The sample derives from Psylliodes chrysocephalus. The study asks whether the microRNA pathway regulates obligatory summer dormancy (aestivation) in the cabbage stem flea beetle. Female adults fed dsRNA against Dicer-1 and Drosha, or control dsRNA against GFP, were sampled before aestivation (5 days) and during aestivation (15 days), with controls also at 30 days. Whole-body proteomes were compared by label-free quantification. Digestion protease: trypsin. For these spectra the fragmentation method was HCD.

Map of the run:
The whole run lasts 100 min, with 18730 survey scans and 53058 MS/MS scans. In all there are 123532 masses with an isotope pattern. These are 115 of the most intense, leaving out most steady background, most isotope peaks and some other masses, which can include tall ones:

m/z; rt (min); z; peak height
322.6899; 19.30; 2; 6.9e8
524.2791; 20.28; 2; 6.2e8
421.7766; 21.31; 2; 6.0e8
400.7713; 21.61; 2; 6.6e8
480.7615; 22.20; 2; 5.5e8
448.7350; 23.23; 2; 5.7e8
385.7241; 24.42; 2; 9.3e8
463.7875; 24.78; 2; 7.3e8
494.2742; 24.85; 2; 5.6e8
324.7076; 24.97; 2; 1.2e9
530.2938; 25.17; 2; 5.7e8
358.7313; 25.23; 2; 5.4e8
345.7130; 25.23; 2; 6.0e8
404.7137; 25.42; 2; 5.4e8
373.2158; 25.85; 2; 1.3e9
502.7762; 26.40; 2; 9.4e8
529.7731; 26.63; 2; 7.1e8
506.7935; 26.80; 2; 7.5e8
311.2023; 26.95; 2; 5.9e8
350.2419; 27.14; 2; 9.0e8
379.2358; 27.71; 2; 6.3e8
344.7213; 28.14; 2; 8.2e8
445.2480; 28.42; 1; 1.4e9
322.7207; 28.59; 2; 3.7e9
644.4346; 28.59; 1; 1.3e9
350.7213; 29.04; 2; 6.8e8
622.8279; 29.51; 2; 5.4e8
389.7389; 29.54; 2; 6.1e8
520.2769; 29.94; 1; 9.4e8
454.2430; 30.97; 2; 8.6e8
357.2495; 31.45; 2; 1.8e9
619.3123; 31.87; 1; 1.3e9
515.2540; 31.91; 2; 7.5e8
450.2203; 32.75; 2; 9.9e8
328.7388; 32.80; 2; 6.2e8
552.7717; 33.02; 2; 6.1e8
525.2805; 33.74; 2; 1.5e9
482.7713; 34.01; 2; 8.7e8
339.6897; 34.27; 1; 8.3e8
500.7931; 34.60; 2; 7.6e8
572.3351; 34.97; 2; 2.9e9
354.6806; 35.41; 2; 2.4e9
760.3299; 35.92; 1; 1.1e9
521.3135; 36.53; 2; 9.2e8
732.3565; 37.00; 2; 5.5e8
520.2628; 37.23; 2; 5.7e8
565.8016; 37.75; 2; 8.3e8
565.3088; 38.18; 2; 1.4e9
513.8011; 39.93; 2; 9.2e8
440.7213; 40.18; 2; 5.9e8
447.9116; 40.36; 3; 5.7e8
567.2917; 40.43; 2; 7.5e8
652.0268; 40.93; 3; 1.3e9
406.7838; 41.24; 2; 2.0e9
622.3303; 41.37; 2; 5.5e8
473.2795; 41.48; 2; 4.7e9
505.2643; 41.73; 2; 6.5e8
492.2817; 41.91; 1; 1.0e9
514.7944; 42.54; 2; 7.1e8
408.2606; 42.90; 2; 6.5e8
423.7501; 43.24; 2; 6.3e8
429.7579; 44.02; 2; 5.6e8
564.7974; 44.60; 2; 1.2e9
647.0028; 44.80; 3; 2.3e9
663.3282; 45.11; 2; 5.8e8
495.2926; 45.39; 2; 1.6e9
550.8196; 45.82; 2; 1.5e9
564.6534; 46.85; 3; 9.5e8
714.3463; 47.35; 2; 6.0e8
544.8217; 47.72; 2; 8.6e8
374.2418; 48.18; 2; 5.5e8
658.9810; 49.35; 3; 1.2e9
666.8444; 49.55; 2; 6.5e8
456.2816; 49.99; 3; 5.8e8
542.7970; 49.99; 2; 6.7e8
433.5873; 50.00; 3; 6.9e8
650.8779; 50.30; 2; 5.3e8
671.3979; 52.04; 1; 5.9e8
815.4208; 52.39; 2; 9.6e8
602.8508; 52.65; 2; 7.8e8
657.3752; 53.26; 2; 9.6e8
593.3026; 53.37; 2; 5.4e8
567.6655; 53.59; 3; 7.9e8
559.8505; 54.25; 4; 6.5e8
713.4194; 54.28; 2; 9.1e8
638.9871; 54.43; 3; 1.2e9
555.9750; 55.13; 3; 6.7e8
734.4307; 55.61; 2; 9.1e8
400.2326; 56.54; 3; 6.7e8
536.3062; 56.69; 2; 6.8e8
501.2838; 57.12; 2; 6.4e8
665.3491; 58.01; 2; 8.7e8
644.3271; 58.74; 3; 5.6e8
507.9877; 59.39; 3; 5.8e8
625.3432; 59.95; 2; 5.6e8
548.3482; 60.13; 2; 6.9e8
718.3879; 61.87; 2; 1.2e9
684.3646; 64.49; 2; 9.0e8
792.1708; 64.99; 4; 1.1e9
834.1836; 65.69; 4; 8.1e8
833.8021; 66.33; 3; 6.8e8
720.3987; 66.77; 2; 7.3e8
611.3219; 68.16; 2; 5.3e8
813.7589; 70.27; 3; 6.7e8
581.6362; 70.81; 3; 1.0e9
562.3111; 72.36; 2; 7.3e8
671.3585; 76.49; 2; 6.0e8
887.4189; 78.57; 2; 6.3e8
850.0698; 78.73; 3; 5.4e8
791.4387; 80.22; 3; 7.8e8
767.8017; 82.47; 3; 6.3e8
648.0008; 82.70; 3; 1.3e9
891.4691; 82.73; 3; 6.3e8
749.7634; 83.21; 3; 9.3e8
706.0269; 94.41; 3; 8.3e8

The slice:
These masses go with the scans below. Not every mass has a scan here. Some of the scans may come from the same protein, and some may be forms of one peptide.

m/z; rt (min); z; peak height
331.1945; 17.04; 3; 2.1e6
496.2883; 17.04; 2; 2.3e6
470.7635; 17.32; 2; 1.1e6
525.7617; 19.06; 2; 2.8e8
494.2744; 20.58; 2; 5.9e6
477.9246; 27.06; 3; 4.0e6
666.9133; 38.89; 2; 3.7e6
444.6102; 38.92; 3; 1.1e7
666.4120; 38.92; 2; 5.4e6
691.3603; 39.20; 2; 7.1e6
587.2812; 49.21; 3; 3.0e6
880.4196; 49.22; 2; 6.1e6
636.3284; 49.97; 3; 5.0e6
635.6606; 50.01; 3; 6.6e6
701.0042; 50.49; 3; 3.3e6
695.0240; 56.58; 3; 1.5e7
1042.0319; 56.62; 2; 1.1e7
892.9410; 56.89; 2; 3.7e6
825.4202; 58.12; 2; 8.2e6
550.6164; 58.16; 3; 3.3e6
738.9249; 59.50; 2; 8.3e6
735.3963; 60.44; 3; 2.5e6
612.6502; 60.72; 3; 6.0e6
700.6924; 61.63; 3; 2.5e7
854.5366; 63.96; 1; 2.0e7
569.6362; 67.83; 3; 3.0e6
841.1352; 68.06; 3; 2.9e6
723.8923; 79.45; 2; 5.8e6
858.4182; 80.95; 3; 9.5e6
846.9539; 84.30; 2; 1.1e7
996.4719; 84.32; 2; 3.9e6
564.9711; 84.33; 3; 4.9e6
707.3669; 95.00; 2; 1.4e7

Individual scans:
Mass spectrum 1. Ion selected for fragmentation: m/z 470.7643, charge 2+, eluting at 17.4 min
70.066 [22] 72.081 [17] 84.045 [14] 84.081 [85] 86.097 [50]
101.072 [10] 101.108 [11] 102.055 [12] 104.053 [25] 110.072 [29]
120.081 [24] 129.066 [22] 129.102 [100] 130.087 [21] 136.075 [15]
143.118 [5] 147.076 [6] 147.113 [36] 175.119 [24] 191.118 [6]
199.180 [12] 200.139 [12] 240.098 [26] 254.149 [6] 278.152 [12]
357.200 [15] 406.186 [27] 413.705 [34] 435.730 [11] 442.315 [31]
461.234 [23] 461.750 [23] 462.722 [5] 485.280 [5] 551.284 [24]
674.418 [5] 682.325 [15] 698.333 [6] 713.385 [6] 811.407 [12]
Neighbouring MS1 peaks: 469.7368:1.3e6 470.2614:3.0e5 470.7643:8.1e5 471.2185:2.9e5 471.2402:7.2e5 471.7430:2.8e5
Proposed sequence: KLDFTTSK selected as M+1 [likely, 75%]
From: Coatomer subunit alpha (PSYICH_LOCUS14962, A0A9P0GIN8), if the peptide is right
Annotated peaks: 84.08 [Imm-K-NH3], 86.10 [Imm-L/I], 101.11 [a1], 120.08 [Imm-F], 129.10 [y1-H2O], 130.09 [y1-NH3], 147.11 [y1], 461.75 [prec-NH3^2], 698.33 [y6], 811.41 [y7]

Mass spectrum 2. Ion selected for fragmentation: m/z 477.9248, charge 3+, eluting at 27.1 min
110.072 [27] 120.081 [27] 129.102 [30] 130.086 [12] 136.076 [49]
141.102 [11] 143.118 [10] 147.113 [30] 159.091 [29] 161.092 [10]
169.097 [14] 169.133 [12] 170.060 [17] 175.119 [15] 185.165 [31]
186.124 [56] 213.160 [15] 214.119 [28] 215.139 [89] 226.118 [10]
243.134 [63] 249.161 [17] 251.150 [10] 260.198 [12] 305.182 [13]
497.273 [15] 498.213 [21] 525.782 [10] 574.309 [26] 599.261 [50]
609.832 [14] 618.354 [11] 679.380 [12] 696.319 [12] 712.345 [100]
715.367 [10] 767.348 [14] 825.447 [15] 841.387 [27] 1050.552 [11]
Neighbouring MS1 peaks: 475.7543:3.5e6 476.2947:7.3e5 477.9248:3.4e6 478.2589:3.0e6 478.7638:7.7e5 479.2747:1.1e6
Proposed sequence: NVAPGPAGLEEHLK [confident, 99%]
From: Coatomer subunit alpha (PSYICH_LOCUS14962, A0A9P0GIN8)
Annotated peaks: 110.07 [Imm-H], 129.10 [y1-H2O], 130.09 [y1-NH3], 147.11 [y1], 186.12 [a2], 214.12 [b2], 226.12 [internal APG], 260.20 [y2], 497.27 [y9^2], 525.78 [y10^2], 574.31 [y11^2], 609.83 [y12^2], 825.45 [y7], 1050.55 [y10]

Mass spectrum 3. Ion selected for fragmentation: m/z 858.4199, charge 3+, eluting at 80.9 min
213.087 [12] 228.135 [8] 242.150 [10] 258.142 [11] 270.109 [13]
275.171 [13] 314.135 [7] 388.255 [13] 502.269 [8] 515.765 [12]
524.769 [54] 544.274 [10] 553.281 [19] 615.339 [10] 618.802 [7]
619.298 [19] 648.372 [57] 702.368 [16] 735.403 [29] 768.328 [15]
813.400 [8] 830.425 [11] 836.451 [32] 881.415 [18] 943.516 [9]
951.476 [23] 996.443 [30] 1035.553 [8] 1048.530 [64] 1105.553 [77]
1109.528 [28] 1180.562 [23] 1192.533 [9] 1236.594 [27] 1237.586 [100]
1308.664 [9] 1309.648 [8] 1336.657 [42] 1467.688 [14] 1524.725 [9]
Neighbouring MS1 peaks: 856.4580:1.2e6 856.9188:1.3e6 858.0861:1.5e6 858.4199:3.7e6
Proposed sequence: DTDWLHLDIAGVMGPDTSPYLQK selected as M+1 [confident, 99%]
From: Cytosol aminopeptidase (PSYICH_LOCUS6990, A0A9P0CPN5)
Annotated peaks: 213.09 [internal PD], 228.14 [internal AGV], 242.15 [internal LQ], 258.14 [y2-NH3], 270.11 [internal GPD], 275.17 [y2], 314.14 [internal PDT], 388.26 [y3], 502.27 [internal PYLQ], 515.77 [y9-H2O^2], 524.77 [y9^2], 544.27 [y10-H2O^2], 553.28 [y10^2], 618.80 [y11^2], 619.30 [b11^2], 648.37 [y5], 735.40 [y6], 768.33 [b6], 836.45 [y7], 881.42 [b7], 951.48 [y8], 996.44 [b8], 1048.53 [y9], 1105.55 [y10], 1109.53 [b9], 1180.56 [b10], 1236.59 [y11], 1237.59 [b11], 1308.66 [a12], 1336.66 [b12], 1467.69 [b13], 1524.73 [b14]

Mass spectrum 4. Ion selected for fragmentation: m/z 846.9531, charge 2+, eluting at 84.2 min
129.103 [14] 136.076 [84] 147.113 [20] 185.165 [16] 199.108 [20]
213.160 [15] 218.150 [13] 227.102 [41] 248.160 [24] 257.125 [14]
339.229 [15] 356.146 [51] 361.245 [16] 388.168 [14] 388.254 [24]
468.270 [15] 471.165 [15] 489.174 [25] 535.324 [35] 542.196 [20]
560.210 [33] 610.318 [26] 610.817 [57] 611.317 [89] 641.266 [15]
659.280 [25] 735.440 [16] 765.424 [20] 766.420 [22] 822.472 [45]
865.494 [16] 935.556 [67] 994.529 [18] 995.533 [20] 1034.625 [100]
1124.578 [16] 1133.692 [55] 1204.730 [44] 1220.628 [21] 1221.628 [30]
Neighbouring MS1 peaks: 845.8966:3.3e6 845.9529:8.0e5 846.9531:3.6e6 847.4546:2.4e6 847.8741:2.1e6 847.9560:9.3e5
Proposed sequence: GDMGGAAVVLSTVFGLAK [confident, 99%]
From: Cytosol aminopeptidase (PSYICH_LOCUS6990, A0A9P0CPN5)
Annotated peaks: 129.10 [y1-H2O], 147.11 [y1], 185.17 [internal VL-CO], 213.16 [internal VL], 218.15 [y2], 257.13 [internal GGAA], 388.25 [y4], 471.17 [b6-H2O], 489.17 [b6], 535.32 [y5], 560.21 [b7], 641.27 [b8-H2O], 659.28 [b8], 735.44 [y7], 822.47 [y8], 935.56 [y9], 1034.63 [y10], 1133.69 [y11], 1204.73 [y12]

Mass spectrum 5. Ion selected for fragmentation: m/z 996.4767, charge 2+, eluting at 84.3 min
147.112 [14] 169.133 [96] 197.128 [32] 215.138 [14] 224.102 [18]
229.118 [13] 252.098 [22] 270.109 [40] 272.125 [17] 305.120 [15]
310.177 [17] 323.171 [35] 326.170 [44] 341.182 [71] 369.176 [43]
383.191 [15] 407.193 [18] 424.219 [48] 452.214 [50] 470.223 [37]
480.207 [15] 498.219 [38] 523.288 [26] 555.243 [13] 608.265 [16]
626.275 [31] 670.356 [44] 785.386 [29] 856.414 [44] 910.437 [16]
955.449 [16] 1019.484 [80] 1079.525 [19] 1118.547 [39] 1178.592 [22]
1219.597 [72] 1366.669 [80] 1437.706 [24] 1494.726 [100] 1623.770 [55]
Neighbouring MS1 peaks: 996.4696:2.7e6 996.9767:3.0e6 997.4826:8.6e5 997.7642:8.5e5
Proposed sequence: unassigned

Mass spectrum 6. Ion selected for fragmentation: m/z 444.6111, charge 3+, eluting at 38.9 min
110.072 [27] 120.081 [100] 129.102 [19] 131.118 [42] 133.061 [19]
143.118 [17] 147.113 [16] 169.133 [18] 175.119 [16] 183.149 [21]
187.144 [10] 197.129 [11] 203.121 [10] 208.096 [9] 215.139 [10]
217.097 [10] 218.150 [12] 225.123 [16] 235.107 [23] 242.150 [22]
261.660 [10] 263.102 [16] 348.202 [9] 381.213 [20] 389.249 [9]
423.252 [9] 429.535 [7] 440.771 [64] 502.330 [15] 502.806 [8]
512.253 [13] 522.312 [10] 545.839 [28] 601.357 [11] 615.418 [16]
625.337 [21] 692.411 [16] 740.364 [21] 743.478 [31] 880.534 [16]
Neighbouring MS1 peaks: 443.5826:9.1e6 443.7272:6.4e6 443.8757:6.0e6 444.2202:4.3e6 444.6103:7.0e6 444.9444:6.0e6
Proposed sequence: LQPIHQILTLR [confident, 99%]
From: Coatomer subunit alpha (PSYICH_LOCUS14962, A0A9P0GIN8)
Annotated peaks: 110.07 [Imm-H], 175.12 [y1], 225.12 [b2-NH3], 242.15 [b2], 348.20 [internal PIH], 389.25 [y3], 440.77 [y7^2], 502.33 [y4], 545.84 [y9^2], 601.36 [y10-NH3^2], 615.42 [y5], 743.48 [y6], 880.53 [y7]

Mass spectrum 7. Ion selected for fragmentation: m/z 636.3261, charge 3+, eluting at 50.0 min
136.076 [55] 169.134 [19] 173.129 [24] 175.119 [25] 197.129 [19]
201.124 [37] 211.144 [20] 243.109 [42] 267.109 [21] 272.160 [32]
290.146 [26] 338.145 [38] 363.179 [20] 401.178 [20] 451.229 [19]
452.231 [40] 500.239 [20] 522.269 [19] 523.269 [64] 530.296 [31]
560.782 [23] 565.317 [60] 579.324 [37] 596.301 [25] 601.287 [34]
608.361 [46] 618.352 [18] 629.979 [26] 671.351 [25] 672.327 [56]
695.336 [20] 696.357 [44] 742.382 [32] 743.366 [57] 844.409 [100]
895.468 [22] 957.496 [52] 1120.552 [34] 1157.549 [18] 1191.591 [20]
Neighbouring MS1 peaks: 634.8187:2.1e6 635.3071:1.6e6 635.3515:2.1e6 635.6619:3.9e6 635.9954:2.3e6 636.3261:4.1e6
Proposed sequence: ASNQLSLAYLTAATHGMR selected as M+2 [confident, 98%]
From: Coatomer subunit alpha (PSYICH_LOCUS14962, A0A9P0GIN8)
Annotated peaks: 136.08 [Imm-Y], 173.13 [internal LS-CO], 175.12 [y1], 201.12 [internal LS], 243.11 [internal NQ], 272.16 [internal SLA], 363.18 [y3], 401.18 [b4], 500.24 [y4], 560.78 [y10^2], 596.30 [y11^2], 601.29 [b6], 629.98 [prec-NH3^3], 672.33 [y6], 696.36 [y13^2], 743.37 [y7], 844.41 [y8], 957.50 [y9], 1120.55 [y10], 1191.59 [y11]

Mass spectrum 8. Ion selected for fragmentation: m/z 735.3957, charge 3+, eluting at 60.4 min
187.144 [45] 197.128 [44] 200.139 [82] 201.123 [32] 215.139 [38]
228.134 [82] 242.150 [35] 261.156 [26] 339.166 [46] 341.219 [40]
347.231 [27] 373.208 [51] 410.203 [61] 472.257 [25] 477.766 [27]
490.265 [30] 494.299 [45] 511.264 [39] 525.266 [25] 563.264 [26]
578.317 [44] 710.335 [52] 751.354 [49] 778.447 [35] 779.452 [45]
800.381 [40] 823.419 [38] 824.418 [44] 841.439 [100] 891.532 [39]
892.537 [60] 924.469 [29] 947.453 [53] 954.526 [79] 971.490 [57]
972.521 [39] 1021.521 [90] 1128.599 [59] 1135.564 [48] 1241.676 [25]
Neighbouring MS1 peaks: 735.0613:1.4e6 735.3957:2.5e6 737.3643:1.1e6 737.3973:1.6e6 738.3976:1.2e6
Proposed sequence: KLTDTPANLLNPTIFSEEAK selected as M+2 [probable, 90%]
From: Cytosol aminopeptidase (PSYICH_LOCUS6990, A0A9P0CPN5)
Annotated peaks: 200.14 [y2-H2O], 201.12 [y2-NH3], 341.22 [internal NLL], 477.77 [b9^2], 511.26 [y9^2], 563.26 [y5], 710.34 [y6], 823.42 [y7], 824.42 [b8-NH3], 841.44 [b8], 924.47 [y8], 954.53 [b9], 1021.52 [y9], 1135.56 [y10]

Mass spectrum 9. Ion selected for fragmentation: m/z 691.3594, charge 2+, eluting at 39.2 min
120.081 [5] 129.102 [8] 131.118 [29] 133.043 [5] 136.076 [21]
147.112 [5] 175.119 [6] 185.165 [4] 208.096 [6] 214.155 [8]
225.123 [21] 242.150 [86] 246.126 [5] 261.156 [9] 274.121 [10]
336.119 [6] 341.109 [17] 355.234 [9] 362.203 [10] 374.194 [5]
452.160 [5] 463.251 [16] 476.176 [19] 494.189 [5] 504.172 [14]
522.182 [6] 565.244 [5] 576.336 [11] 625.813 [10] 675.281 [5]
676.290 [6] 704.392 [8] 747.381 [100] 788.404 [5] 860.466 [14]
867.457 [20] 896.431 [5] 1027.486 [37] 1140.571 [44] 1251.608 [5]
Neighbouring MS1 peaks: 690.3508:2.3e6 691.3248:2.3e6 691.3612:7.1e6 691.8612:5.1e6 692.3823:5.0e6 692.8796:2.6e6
Proposed sequence: LQIC(+57.02)YQLTTGGK [confident, 99%]
From: Coatomer subunit alpha (PSYICH_LOCUS14962, A0A9P0GIN8)
Annotated peaks: 129.10 [y1-H2O], 133.04 [Imm-C(cam)], 136.08 [Imm-Y], 147.11 [y1], 214.16 [a2], 225.12 [b2-NH3], 242.15 [b2], 246.13 [internal IC(+57.02)-CO], 261.16 [y3], 274.12 [internal IC(+57.02)], 355.23 [b3], 362.20 [y4], 452.16 [internal C(+57.02)YQ], 463.25 [y5], 565.24 [internal QIC(+57.02)Y], 576.34 [y6], 625.81 [y11-H2O^2], 704.39 [y7], 867.46 [y8], 1027.49 [y9], 1140.57 [y10], 1251.61 [y11-NH3]

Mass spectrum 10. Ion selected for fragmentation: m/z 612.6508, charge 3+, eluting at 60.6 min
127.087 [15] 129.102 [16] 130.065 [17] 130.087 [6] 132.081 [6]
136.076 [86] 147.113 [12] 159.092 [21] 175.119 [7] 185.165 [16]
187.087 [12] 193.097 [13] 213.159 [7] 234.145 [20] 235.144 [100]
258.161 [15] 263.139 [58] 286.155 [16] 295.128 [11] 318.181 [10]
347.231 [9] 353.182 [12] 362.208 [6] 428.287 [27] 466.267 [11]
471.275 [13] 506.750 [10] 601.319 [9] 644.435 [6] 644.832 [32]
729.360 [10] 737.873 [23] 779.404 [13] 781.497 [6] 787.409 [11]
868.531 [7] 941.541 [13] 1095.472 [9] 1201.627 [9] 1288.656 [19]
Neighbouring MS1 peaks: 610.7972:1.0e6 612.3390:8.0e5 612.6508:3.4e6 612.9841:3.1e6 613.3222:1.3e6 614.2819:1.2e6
Proposed sequence: YVVWSSDMSHLALLSK [confident, 99%]
From: Coatomer subunit alpha (PSYICH_LOCUS14962, A0A9P0GIN8)
Annotated peaks: 129.10 [y1-H2O], 130.09 [y1-NH3], 136.08 [Imm-Y], 147.11 [y1], 159.09 [Imm-W], 234.15 [y2], 235.14 [a2], 258.16 [internal VW-CO], 263.14 [b2], 286.16 [internal VW], 347.23 [y3], 362.21 [b3], 601.32 [y11^2], 644.44 [y6], 644.83 [y12^2], 729.36 [y13-NH3^2], 737.87 [y13^2], 781.50 [y7], 787.41 [y14^2], 868.53 [y8], 1201.63 [y11], 1288.66 [y12]

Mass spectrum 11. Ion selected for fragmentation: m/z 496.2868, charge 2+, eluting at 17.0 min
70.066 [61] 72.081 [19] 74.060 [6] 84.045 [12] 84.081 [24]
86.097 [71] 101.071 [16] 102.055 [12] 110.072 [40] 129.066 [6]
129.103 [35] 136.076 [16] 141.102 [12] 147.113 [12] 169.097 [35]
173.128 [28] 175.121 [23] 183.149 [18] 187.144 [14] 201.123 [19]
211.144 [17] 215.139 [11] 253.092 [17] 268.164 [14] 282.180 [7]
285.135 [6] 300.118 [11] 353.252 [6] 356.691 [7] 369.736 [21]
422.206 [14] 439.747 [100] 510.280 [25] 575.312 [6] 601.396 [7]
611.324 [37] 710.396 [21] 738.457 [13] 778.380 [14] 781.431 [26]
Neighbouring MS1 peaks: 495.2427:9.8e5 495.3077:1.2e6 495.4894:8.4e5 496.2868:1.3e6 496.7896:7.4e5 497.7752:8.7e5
Proposed sequence: LPAVTPHTR [probable, 90%]
From: AAA+ ATPase domain-containing protein (PSYICH_LOCUS3069, A0A9P0GA44)
Annotated peaks: 70.07 [Imm-P], 72.08 [Imm-V], 74.06 [Imm-T], 86.10 [Imm-L/I], 110.07 [Imm-H], 141.10 [internal PA-CO], 169.10 [internal PA], 173.13 [internal VT-CO], 175.12 [y1], 183.15 [a2], 201.12 [internal VT], 211.14 [b2], 268.16 [internal PAV], 282.18 [b3], 439.75 [y8^2], 510.28 [y4], 611.32 [y5], 710.40 [y6], 781.43 [y7]

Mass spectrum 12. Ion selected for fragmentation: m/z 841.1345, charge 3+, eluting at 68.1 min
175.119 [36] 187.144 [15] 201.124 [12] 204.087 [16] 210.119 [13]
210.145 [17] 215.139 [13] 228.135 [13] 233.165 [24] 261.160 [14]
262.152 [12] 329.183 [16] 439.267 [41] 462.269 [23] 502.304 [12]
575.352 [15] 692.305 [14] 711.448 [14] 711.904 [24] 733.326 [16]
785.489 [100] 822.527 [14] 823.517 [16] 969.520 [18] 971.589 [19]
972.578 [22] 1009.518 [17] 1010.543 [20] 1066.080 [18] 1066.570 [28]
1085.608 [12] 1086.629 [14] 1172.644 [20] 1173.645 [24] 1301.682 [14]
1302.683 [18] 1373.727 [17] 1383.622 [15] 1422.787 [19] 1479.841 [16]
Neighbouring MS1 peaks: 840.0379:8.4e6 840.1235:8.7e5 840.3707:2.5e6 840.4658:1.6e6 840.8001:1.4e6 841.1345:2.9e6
Proposed sequence: FLKPPPPIQQAESNWPLLTVSR selected as M+3 [probable, 90%]
From: Coatomer subunit alpha (PSYICH_LOCUS14962, A0A9P0GIN8)
Annotated peaks: 175.12 [y1], 233.17 [a2], 261.16 [b2], 262.15 [y2], 462.27 [y4], 502.30 [internal PPPPI], 575.35 [y5], 785.49 [y7], 1085.61 [y9], 1172.64 [y10], 1173.65 [y10+i], 1301.68 [y11], 1302.68 [y11+i]

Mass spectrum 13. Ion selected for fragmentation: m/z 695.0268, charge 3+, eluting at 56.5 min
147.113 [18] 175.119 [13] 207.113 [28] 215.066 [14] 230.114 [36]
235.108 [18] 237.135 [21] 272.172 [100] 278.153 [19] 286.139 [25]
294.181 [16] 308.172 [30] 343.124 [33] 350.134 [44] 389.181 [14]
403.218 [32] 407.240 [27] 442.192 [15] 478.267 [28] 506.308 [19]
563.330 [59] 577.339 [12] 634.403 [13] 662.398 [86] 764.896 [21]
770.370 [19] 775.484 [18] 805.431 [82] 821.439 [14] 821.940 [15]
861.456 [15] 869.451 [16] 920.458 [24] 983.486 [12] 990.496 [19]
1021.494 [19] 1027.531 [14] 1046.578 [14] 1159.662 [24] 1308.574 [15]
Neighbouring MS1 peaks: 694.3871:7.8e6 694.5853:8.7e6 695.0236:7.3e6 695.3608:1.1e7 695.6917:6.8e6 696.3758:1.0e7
Proposed sequence: VHAVVGVLGDDTDPMVTVMK [confident, 99%]
From: AAA+ ATPase domain-containing protein (PSYICH_LOCUS3069, A0A9P0GA44)
Annotated peaks: 147.11 [y1], 237.14 [b2], 278.15 [y2], 286.14 [internal LGD], 308.17 [b3], 403.22 [y7^2], 407.24 [b4], 478.27 [y4], 506.31 [b5], 563.33 [b6], 577.34 [y5], 634.40 [a7], 662.40 [b7], 775.48 [b8], 805.43 [y7], 920.46 [y8], 983.49 [y19-H2O^2], 1308.57 [y12]

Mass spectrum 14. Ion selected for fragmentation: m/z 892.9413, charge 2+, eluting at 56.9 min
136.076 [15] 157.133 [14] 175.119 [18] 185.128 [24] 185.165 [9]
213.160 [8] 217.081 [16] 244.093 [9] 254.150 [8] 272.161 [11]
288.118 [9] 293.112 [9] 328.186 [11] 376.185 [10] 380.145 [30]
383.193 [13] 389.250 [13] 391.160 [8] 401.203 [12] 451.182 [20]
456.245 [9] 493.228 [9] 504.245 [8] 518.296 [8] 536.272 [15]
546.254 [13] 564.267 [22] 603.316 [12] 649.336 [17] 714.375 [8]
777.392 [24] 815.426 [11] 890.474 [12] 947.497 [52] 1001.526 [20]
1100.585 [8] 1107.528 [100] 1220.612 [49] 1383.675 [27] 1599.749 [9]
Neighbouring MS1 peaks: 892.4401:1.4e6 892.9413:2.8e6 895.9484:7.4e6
Proposed sequence: IASEYIC(+57.02)GLQMETLR selected as M+1 [confident, 99%]
From: Coatomer subunit alpha (PSYICH_LOCUS14962, A0A9P0GIN8)
Annotated peaks: 136.08 [Imm-Y], 157.13 [a2], 175.12 [y1], 185.13 [b2], 217.08 [internal SE], 254.15 [b3-H2O], 272.16 [b3], 288.12 [internal ASE], 293.11 [internal EY], 380.15 [internal SEY], 383.19 [b4-H2O], 389.25 [y3], 401.20 [b4], 451.18 [internal ASEY], 493.23 [internal SEYI], 518.30 [y4], 536.27 [a5], 546.25 [b5-H2O], 564.27 [b5], 649.34 [y5], 777.39 [y6], 890.47 [y7], 947.50 [y8], 1107.53 [y9], 1220.61 [y10], 1383.68 [y11], 1599.75 [y13]

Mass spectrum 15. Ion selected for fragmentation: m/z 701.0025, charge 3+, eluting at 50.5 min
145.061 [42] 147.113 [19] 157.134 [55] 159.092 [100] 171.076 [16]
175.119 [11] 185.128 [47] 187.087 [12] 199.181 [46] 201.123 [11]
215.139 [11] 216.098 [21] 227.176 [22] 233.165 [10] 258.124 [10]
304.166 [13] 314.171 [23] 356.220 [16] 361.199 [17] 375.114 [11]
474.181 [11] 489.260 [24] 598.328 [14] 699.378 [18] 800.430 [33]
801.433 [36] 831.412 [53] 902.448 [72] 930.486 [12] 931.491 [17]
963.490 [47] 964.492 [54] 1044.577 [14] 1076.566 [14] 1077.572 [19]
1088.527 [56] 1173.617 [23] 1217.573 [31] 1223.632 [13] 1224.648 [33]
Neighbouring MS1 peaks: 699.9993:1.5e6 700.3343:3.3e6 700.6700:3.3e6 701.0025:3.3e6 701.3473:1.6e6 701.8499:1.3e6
Proposed sequence: SGAWDDSGVFIYTTSNHIK selected as M+3 [confident, 99%]
From: Coatomer subunit alpha (PSYICH_LOCUS14962, A0A9P0GIN8)
Annotated peaks: 145.06 [b2], 147.11 [y1], 159.09 [Imm-W], 216.10 [b3], 304.17 [internal GVF], 375.11 [internal DDSG], 598.33 [y5], 699.38 [y6], 800.43 [y7], 801.43 [y7+i], 963.49 [y8], 964.49 [y8+i], 1076.57 [y9], 1077.57 [y9+i], 1223.63 [y10]

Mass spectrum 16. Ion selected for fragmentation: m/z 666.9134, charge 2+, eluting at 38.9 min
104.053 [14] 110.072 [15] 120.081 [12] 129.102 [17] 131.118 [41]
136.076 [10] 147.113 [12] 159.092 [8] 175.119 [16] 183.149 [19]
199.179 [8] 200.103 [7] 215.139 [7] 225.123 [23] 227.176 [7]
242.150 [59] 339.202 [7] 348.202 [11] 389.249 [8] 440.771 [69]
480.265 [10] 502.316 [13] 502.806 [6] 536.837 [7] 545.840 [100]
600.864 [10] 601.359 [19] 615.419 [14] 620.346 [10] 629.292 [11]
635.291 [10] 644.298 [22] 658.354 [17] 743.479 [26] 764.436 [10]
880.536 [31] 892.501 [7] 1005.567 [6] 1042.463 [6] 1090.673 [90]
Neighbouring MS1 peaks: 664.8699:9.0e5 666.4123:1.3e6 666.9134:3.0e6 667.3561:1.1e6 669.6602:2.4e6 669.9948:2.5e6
Proposed sequence: LQPIHQILTLR selected as M+1 [confident, 99%]
From: Coatomer subunit alpha (PSYICH_LOCUS14962, A0A9P0GIN8)
Annotated peaks: 110.07 [Imm-H], 175.12 [y1], 199.18 [internal IL-CO], 215.14 [internal LT], 225.12 [b2-NH3], 227.18 [internal IL], 242.15 [b2], 339.20 [b3], 348.20 [internal PIH], 389.25 [y3], 440.77 [y7^2], 536.84 [y9-H2O^2], 545.84 [y9^2], 600.86 [y10-H2O^2], 601.36 [y10-NH3^2], 615.42 [y5], 743.48 [y6], 880.54 [y7], 1090.67 [y9]

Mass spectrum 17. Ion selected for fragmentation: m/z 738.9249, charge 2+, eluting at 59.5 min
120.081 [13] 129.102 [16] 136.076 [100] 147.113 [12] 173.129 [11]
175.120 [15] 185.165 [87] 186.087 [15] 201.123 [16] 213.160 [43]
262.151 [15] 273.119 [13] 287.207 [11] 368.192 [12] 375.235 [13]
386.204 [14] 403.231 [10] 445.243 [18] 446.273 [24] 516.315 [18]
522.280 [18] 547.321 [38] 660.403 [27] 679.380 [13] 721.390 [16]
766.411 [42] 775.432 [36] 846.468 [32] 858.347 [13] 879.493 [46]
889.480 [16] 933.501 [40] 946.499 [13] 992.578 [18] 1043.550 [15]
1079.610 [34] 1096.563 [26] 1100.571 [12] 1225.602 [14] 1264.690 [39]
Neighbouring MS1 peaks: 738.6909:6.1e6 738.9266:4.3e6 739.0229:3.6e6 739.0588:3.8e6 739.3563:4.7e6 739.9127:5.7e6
Proposed sequence: LVGQSIISYLQQK [confident, 99%]
From: Coatomer subunit alpha (PSYICH_LOCUS14962, A0A9P0GIN8)
Annotated peaks: 129.10 [y1-H2O], 136.08 [Imm-Y], 147.11 [y1], 173.13 [internal SI-CO], 185.17 [a2], 186.09 [internal GQ], 201.12 [internal SI], 213.16 [b2], 273.12 [internal GQS], 386.20 [y3-NH3], 403.23 [y3], 516.32 [y4], 679.38 [y5], 766.41 [y6], 879.49 [y7], 992.58 [y8], 1079.61 [y9], 1264.69 [y11]
Another precursor seems to contribute: SSGSAGGADVSIEYSADLTALSR/3 at m/z 738.69, with 175.12 [y1], 262.15 [y2], 375.24 [y3], 446.27 [y4], 547.32 [y5], 660.40 [y6], 775.43 [y7], 846.47 [y8], 933.50 [y9], 1096.56 [y10], 1225.60 [y11]

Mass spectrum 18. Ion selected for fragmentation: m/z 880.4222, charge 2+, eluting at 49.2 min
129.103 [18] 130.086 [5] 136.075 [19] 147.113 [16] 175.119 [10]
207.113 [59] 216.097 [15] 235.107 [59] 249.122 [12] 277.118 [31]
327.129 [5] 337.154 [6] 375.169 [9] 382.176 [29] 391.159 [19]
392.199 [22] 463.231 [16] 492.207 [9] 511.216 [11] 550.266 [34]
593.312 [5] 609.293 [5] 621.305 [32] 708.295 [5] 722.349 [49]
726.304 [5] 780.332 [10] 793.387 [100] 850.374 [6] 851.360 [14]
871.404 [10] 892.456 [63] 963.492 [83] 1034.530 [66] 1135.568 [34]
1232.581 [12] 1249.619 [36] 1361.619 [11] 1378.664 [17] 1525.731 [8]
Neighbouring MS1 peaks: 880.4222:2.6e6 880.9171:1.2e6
Proposed sequence: SFFENTAAVATASANMK [confident, 99%]
From: Coatomer subunit alpha (PSYICH_LOCUS14962, A0A9P0GIN8)
Annotated peaks: 129.10 [y1-H2O], 130.09 [y1-NH3], 147.11 [y1], 207.11 [a2], 216.10 [internal NT], 235.11 [b2], 249.12 [internal FE-CO], 277.12 [internal FE], 375.17 [y3-NH3], 382.18 [b3], 391.16 [internal FEN], 392.20 [y3], 463.23 [y4], 492.21 [internal FENT], 511.22 [b4], 550.27 [y5], 621.31 [y6], 708.30 [b6-H2O], 722.35 [y7], 726.30 [b6], 793.39 [y8], 850.37 [b8-H2O], 851.36 [b8-NH3], 892.46 [y9], 963.49 [y10], 1034.53 [y11], 1135.57 [y12], 1249.62 [y13], 1378.66 [y14], 1525.73 [y15]

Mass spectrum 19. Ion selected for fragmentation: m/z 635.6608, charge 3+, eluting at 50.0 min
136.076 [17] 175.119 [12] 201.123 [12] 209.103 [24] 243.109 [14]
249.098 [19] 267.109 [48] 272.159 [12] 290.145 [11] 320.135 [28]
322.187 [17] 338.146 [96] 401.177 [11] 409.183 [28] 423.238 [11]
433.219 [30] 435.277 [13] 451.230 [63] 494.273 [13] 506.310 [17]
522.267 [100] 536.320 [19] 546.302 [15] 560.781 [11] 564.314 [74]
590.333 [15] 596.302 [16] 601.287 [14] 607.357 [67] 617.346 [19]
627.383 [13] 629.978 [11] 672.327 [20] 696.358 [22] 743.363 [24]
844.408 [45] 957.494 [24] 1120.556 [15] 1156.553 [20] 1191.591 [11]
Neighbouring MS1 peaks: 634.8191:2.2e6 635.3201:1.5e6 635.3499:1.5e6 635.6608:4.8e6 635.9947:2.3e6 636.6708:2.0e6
Proposed sequence: ASNQLSLAYLTAATHGMR [confident, 99%]
From: Coatomer subunit alpha (PSYICH_LOCUS14962, A0A9P0GIN8)
Annotated peaks: 136.08 [Imm-Y], 175.12 [y1], 272.16 [internal SLA], 401.18 [b4], 560.78 [y10^2], 596.30 [y11^2], 601.29 [b6], 629.98 [prec-NH3^3], 672.33 [y6], 696.36 [y13^2], 743.36 [y7], 844.41 [y8], 957.49 [y9], 1120.56 [y10], 1191.59 [y11]

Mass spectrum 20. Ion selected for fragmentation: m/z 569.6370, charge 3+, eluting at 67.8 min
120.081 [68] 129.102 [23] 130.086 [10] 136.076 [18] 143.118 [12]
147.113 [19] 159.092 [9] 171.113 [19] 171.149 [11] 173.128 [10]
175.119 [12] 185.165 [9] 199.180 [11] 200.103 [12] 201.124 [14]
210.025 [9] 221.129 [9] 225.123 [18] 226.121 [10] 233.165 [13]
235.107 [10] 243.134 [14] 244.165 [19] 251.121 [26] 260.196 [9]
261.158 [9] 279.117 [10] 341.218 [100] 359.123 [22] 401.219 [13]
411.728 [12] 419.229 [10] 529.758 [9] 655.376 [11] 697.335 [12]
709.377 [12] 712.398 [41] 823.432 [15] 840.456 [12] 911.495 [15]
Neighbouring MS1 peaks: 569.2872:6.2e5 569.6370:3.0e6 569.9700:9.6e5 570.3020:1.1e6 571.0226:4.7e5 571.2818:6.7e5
Proposed sequence: MFSFLAVAQGSVQPPK [confident, 99%]
From: Cytosol aminopeptidase (PSYICH_LOCUS6990, A0A9P0CPN5)
Annotated peaks: 120.08 [Imm-F], 129.10 [y1-H2O], 130.09 [y1-NH3], 147.11 [y1], 171.11 [y3^2], 200.10 [internal AQ], 233.17 [internal FL-CO], 235.11 [internal FS], 244.17 [y2], 251.12 [a2], 261.16 [internal FL], 279.12 [b2], 341.22 [y3], 411.73 [y8-H2O^2], 419.23 [internal SFLA], 655.38 [y6], 697.34 [b6], 712.40 [y7], 823.43 [y8-NH3], 840.46 [y8], 911.50 [y9]

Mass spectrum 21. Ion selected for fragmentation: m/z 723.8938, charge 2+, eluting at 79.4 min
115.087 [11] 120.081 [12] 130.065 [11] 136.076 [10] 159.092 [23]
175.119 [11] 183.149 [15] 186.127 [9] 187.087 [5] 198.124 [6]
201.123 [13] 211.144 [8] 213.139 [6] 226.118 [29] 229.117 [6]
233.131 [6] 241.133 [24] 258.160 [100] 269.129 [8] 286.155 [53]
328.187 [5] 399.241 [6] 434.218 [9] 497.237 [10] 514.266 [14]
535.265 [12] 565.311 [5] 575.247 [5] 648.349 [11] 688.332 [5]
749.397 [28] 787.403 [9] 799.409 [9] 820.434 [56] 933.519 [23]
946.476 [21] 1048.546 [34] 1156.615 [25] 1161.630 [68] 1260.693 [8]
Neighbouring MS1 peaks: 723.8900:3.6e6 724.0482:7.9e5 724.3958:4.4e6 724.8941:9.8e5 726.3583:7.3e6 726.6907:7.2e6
Proposed sequence: WVLDIATLTGAMR [confident, 99%]
From: Cytosol aminopeptidase (PSYICH_LOCUS6990, A0A9P0CPN5)
Annotated peaks: 159.09 [Imm-W], 175.12 [y1], 201.12 [internal LD-CO], 229.12 [internal LD], 258.16 [a2], 286.16 [b2], 328.19 [internal VLD], 399.24 [b3], 434.22 [y4], 514.27 [b4], 535.27 [y5], 648.35 [y6], 749.40 [y7], 820.43 [y8], 933.52 [y9], 1048.55 [y10], 1161.63 [y11], 1260.69 [y12]

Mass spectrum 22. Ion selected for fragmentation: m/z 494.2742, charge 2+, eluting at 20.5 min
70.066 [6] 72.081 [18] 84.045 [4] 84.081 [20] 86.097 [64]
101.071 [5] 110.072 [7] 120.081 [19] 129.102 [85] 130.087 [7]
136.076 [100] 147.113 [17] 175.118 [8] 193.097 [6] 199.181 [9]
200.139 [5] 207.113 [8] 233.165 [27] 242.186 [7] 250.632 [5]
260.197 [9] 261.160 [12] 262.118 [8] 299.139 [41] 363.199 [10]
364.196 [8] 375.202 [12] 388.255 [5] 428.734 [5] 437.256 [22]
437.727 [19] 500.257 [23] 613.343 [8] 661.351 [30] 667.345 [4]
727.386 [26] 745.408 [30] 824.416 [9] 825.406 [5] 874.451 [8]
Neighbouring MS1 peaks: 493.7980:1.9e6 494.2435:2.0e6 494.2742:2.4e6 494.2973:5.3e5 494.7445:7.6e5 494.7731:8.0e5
Proposed sequence: IFNIHTSR [confident, 99%]
From: AAA+ ATPase domain-containing protein (PSYICH_LOCUS3069, A0A9P0GA44)
Annotated peaks: 86.10 [Imm-L/I], 110.07 [Imm-H], 120.08 [Imm-F], 175.12 [y1], 233.17 [a2], 250.63 [y4^2], 261.16 [b2], 363.20 [y3], 364.20 [y6^2], 375.20 [b3], 437.73 [y7^2], 500.26 [y4], 613.34 [y5], 727.39 [y6], 874.45 [y7]

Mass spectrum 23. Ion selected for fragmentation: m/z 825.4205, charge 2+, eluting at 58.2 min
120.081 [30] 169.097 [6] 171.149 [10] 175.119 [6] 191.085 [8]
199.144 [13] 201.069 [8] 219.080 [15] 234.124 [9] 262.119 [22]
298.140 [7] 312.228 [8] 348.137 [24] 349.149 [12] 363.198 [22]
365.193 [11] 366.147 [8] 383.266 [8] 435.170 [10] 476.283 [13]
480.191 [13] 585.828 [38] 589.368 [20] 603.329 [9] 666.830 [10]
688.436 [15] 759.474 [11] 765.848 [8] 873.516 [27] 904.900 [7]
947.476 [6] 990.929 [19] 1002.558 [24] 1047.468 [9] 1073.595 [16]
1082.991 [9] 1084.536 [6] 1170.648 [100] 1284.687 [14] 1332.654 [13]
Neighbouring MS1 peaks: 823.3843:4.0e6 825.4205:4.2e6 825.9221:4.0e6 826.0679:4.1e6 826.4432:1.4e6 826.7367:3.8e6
Proposed sequence: MSFNPAENAVLLSTR [confident, 99%]
From: Coatomer subunit alpha (PSYICH_LOCUS14962, A0A9P0GIN8)
Annotated peaks: 120.08 [Imm-F], 169.10 [internal PA], 175.12 [y1], 191.09 [a2], 201.07 [b2-H2O], 219.08 [b2], 234.12 [internal FN-CO], 262.12 [internal FN], 298.14 [internal PAE], 348.14 [b3-H2O], 349.15 [internal SFN], 363.20 [y3], 366.15 [b3], 476.28 [y4], 480.19 [b4], 585.83 [y11^2], 589.37 [y5], 688.44 [y6], 759.47 [y7], 873.52 [y8], 1002.56 [y9], 1073.60 [y10], 1170.65 [y11], 1284.69 [y12]
Another precursor seems to contribute: VVIALGDFMSAQC(+57.02)HAC(+57.02)IGGTNVR/3 at m/z 826.07, with 199.14 [b2], 312.23 [b3], 383.27 [b4], 947.48 [y9], 1084.54 [y10]

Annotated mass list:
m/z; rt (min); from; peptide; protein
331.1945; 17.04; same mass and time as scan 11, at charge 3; LPAVTPHTR; AAA+ ATPase domain-containing protein (A0A9P0GA44)
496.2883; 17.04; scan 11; LPAVTPHTR; AAA+ ATPase domain-containing protein (A0A9P0GA44)
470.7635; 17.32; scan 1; KLDFTTSK selected as M+1 (uncertain); Coatomer subunit alpha (A0A9P0GIN8), if the peptide is right
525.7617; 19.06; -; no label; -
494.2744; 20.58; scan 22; IFNIHTSR; AAA+ ATPase domain-containing protein (A0A9P0GA44)
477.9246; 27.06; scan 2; NVAPGPAGLEEHLK; Coatomer subunit alpha (A0A9P0GIN8)
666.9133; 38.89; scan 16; LQPIHQILTLR selected as M+1; Coatomer subunit alpha (A0A9P0GIN8)
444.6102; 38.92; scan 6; LQPIHQILTLR; Coatomer subunit alpha (A0A9P0GIN8)
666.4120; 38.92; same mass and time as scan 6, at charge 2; LQPIHQILTLR; Coatomer subunit alpha (A0A9P0GIN8)
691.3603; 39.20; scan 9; LQIC(+57.02)YQLTTGGK; Coatomer subunit alpha (A0A9P0GIN8)
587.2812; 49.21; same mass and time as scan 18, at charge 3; SFFENTAAVATASANMK; Coatomer subunit alpha (A0A9P0GIN8)
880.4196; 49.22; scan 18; SFFENTAAVATASANMK; Coatomer subunit alpha (A0A9P0GIN8)
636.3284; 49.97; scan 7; ASNQLSLAYLTAATHGMR selected as M+2; Coatomer subunit alpha (A0A9P0GIN8)
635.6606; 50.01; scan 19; ASNQLSLAYLTAATHGMR; Coatomer subunit alpha (A0A9P0GIN8)
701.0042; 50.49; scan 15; SGAWDDSGVFIYTTSNHIK selected as M+3; Coatomer subunit alpha (A0A9P0GIN8)
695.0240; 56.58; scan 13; VHAVVGVLGDDTDPMVTVMK; AAA+ ATPase domain-containing protein (A0A9P0GA44)
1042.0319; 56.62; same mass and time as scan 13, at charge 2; VHAVVGVLGDDTDPMVTVMK; AAA+ ATPase domain-containing protein (A0A9P0GA44)
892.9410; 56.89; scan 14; IASEYIC(+57.02)GLQMETLR selected as M+1; Coatomer subunit alpha (A0A9P0GIN8)
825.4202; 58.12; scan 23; MSFNPAENAVLLSTR; Coatomer subunit alpha (A0A9P0GIN8)
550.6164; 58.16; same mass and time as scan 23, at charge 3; MSFNPAENAVLLSTR; Coatomer subunit alpha (A0A9P0GIN8)
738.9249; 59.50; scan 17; LVGQSIISYLQQK; Coatomer subunit alpha (A0A9P0GIN8)
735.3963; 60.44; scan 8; KLTDTPANLLNPTIFSEEAK selected as M+2; Cytosol aminopeptidase (A0A9P0CPN5)
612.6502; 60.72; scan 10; YVVWSSDMSHLALLSK; Coatomer subunit alpha (A0A9P0GIN8)
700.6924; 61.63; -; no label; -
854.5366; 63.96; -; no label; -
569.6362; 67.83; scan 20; MFSFLAVAQGSVQPPK; Cytosol aminopeptidase (A0A9P0CPN5)
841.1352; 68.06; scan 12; FLKPPPPIQQAESNWPLLTVSR selected as M+3; Coatomer subunit alpha (A0A9P0GIN8)
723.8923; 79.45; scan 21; WVLDIATLTGAMR; Cytosol aminopeptidase (A0A9P0CPN5)
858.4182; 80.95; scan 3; DTDWLHLDIAGVMGPDTSPYLQK selected as M+1; Cytosol aminopeptidase (A0A9P0CPN5)
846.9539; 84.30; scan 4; GDMGGAAVVLSTVFGLAK; Cytosol aminopeptidase (A0A9P0CPN5)
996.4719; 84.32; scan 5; no label; -
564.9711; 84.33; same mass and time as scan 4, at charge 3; GDMGGAAVVLSTVFGLAK; Cytosol aminopeptidase (A0A9P0CPN5)
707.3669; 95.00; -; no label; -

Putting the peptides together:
- Scans 2, 6, 7, 9, 10, 12, 14, 15, 16, 17, 18, 19 and 23: 11 peptides of Coatomer subunit alpha (PSYICH_LOCUS14962, A0A9P0GIN8). These scans cover residues 171-184, 370-384, 496-511, 535-553, 623-635, 754-771, 796-834, 1008-1019, 1054-1068 and 1094-1104 of its 1220 residues. Scan 1 may belong here too.
- Scans 3, 4, 8, 20 and 21: 5 peptides of Cytosol aminopeptidase (PSYICH_LOCUS6990, A0A9P0CPN5). These scans cover residues 199-218, 241-256, 299-316, 380-392 and 471-493 of its 512 residues.
- Scans 11, 13 and 22: 3 peptides of AAA+ ATPase domain-containing protein (PSYICH_LOCUS3069, A0A9P0GA44). These scans cover residues 47-55, 154-173 and 362-369 of its 438 residues.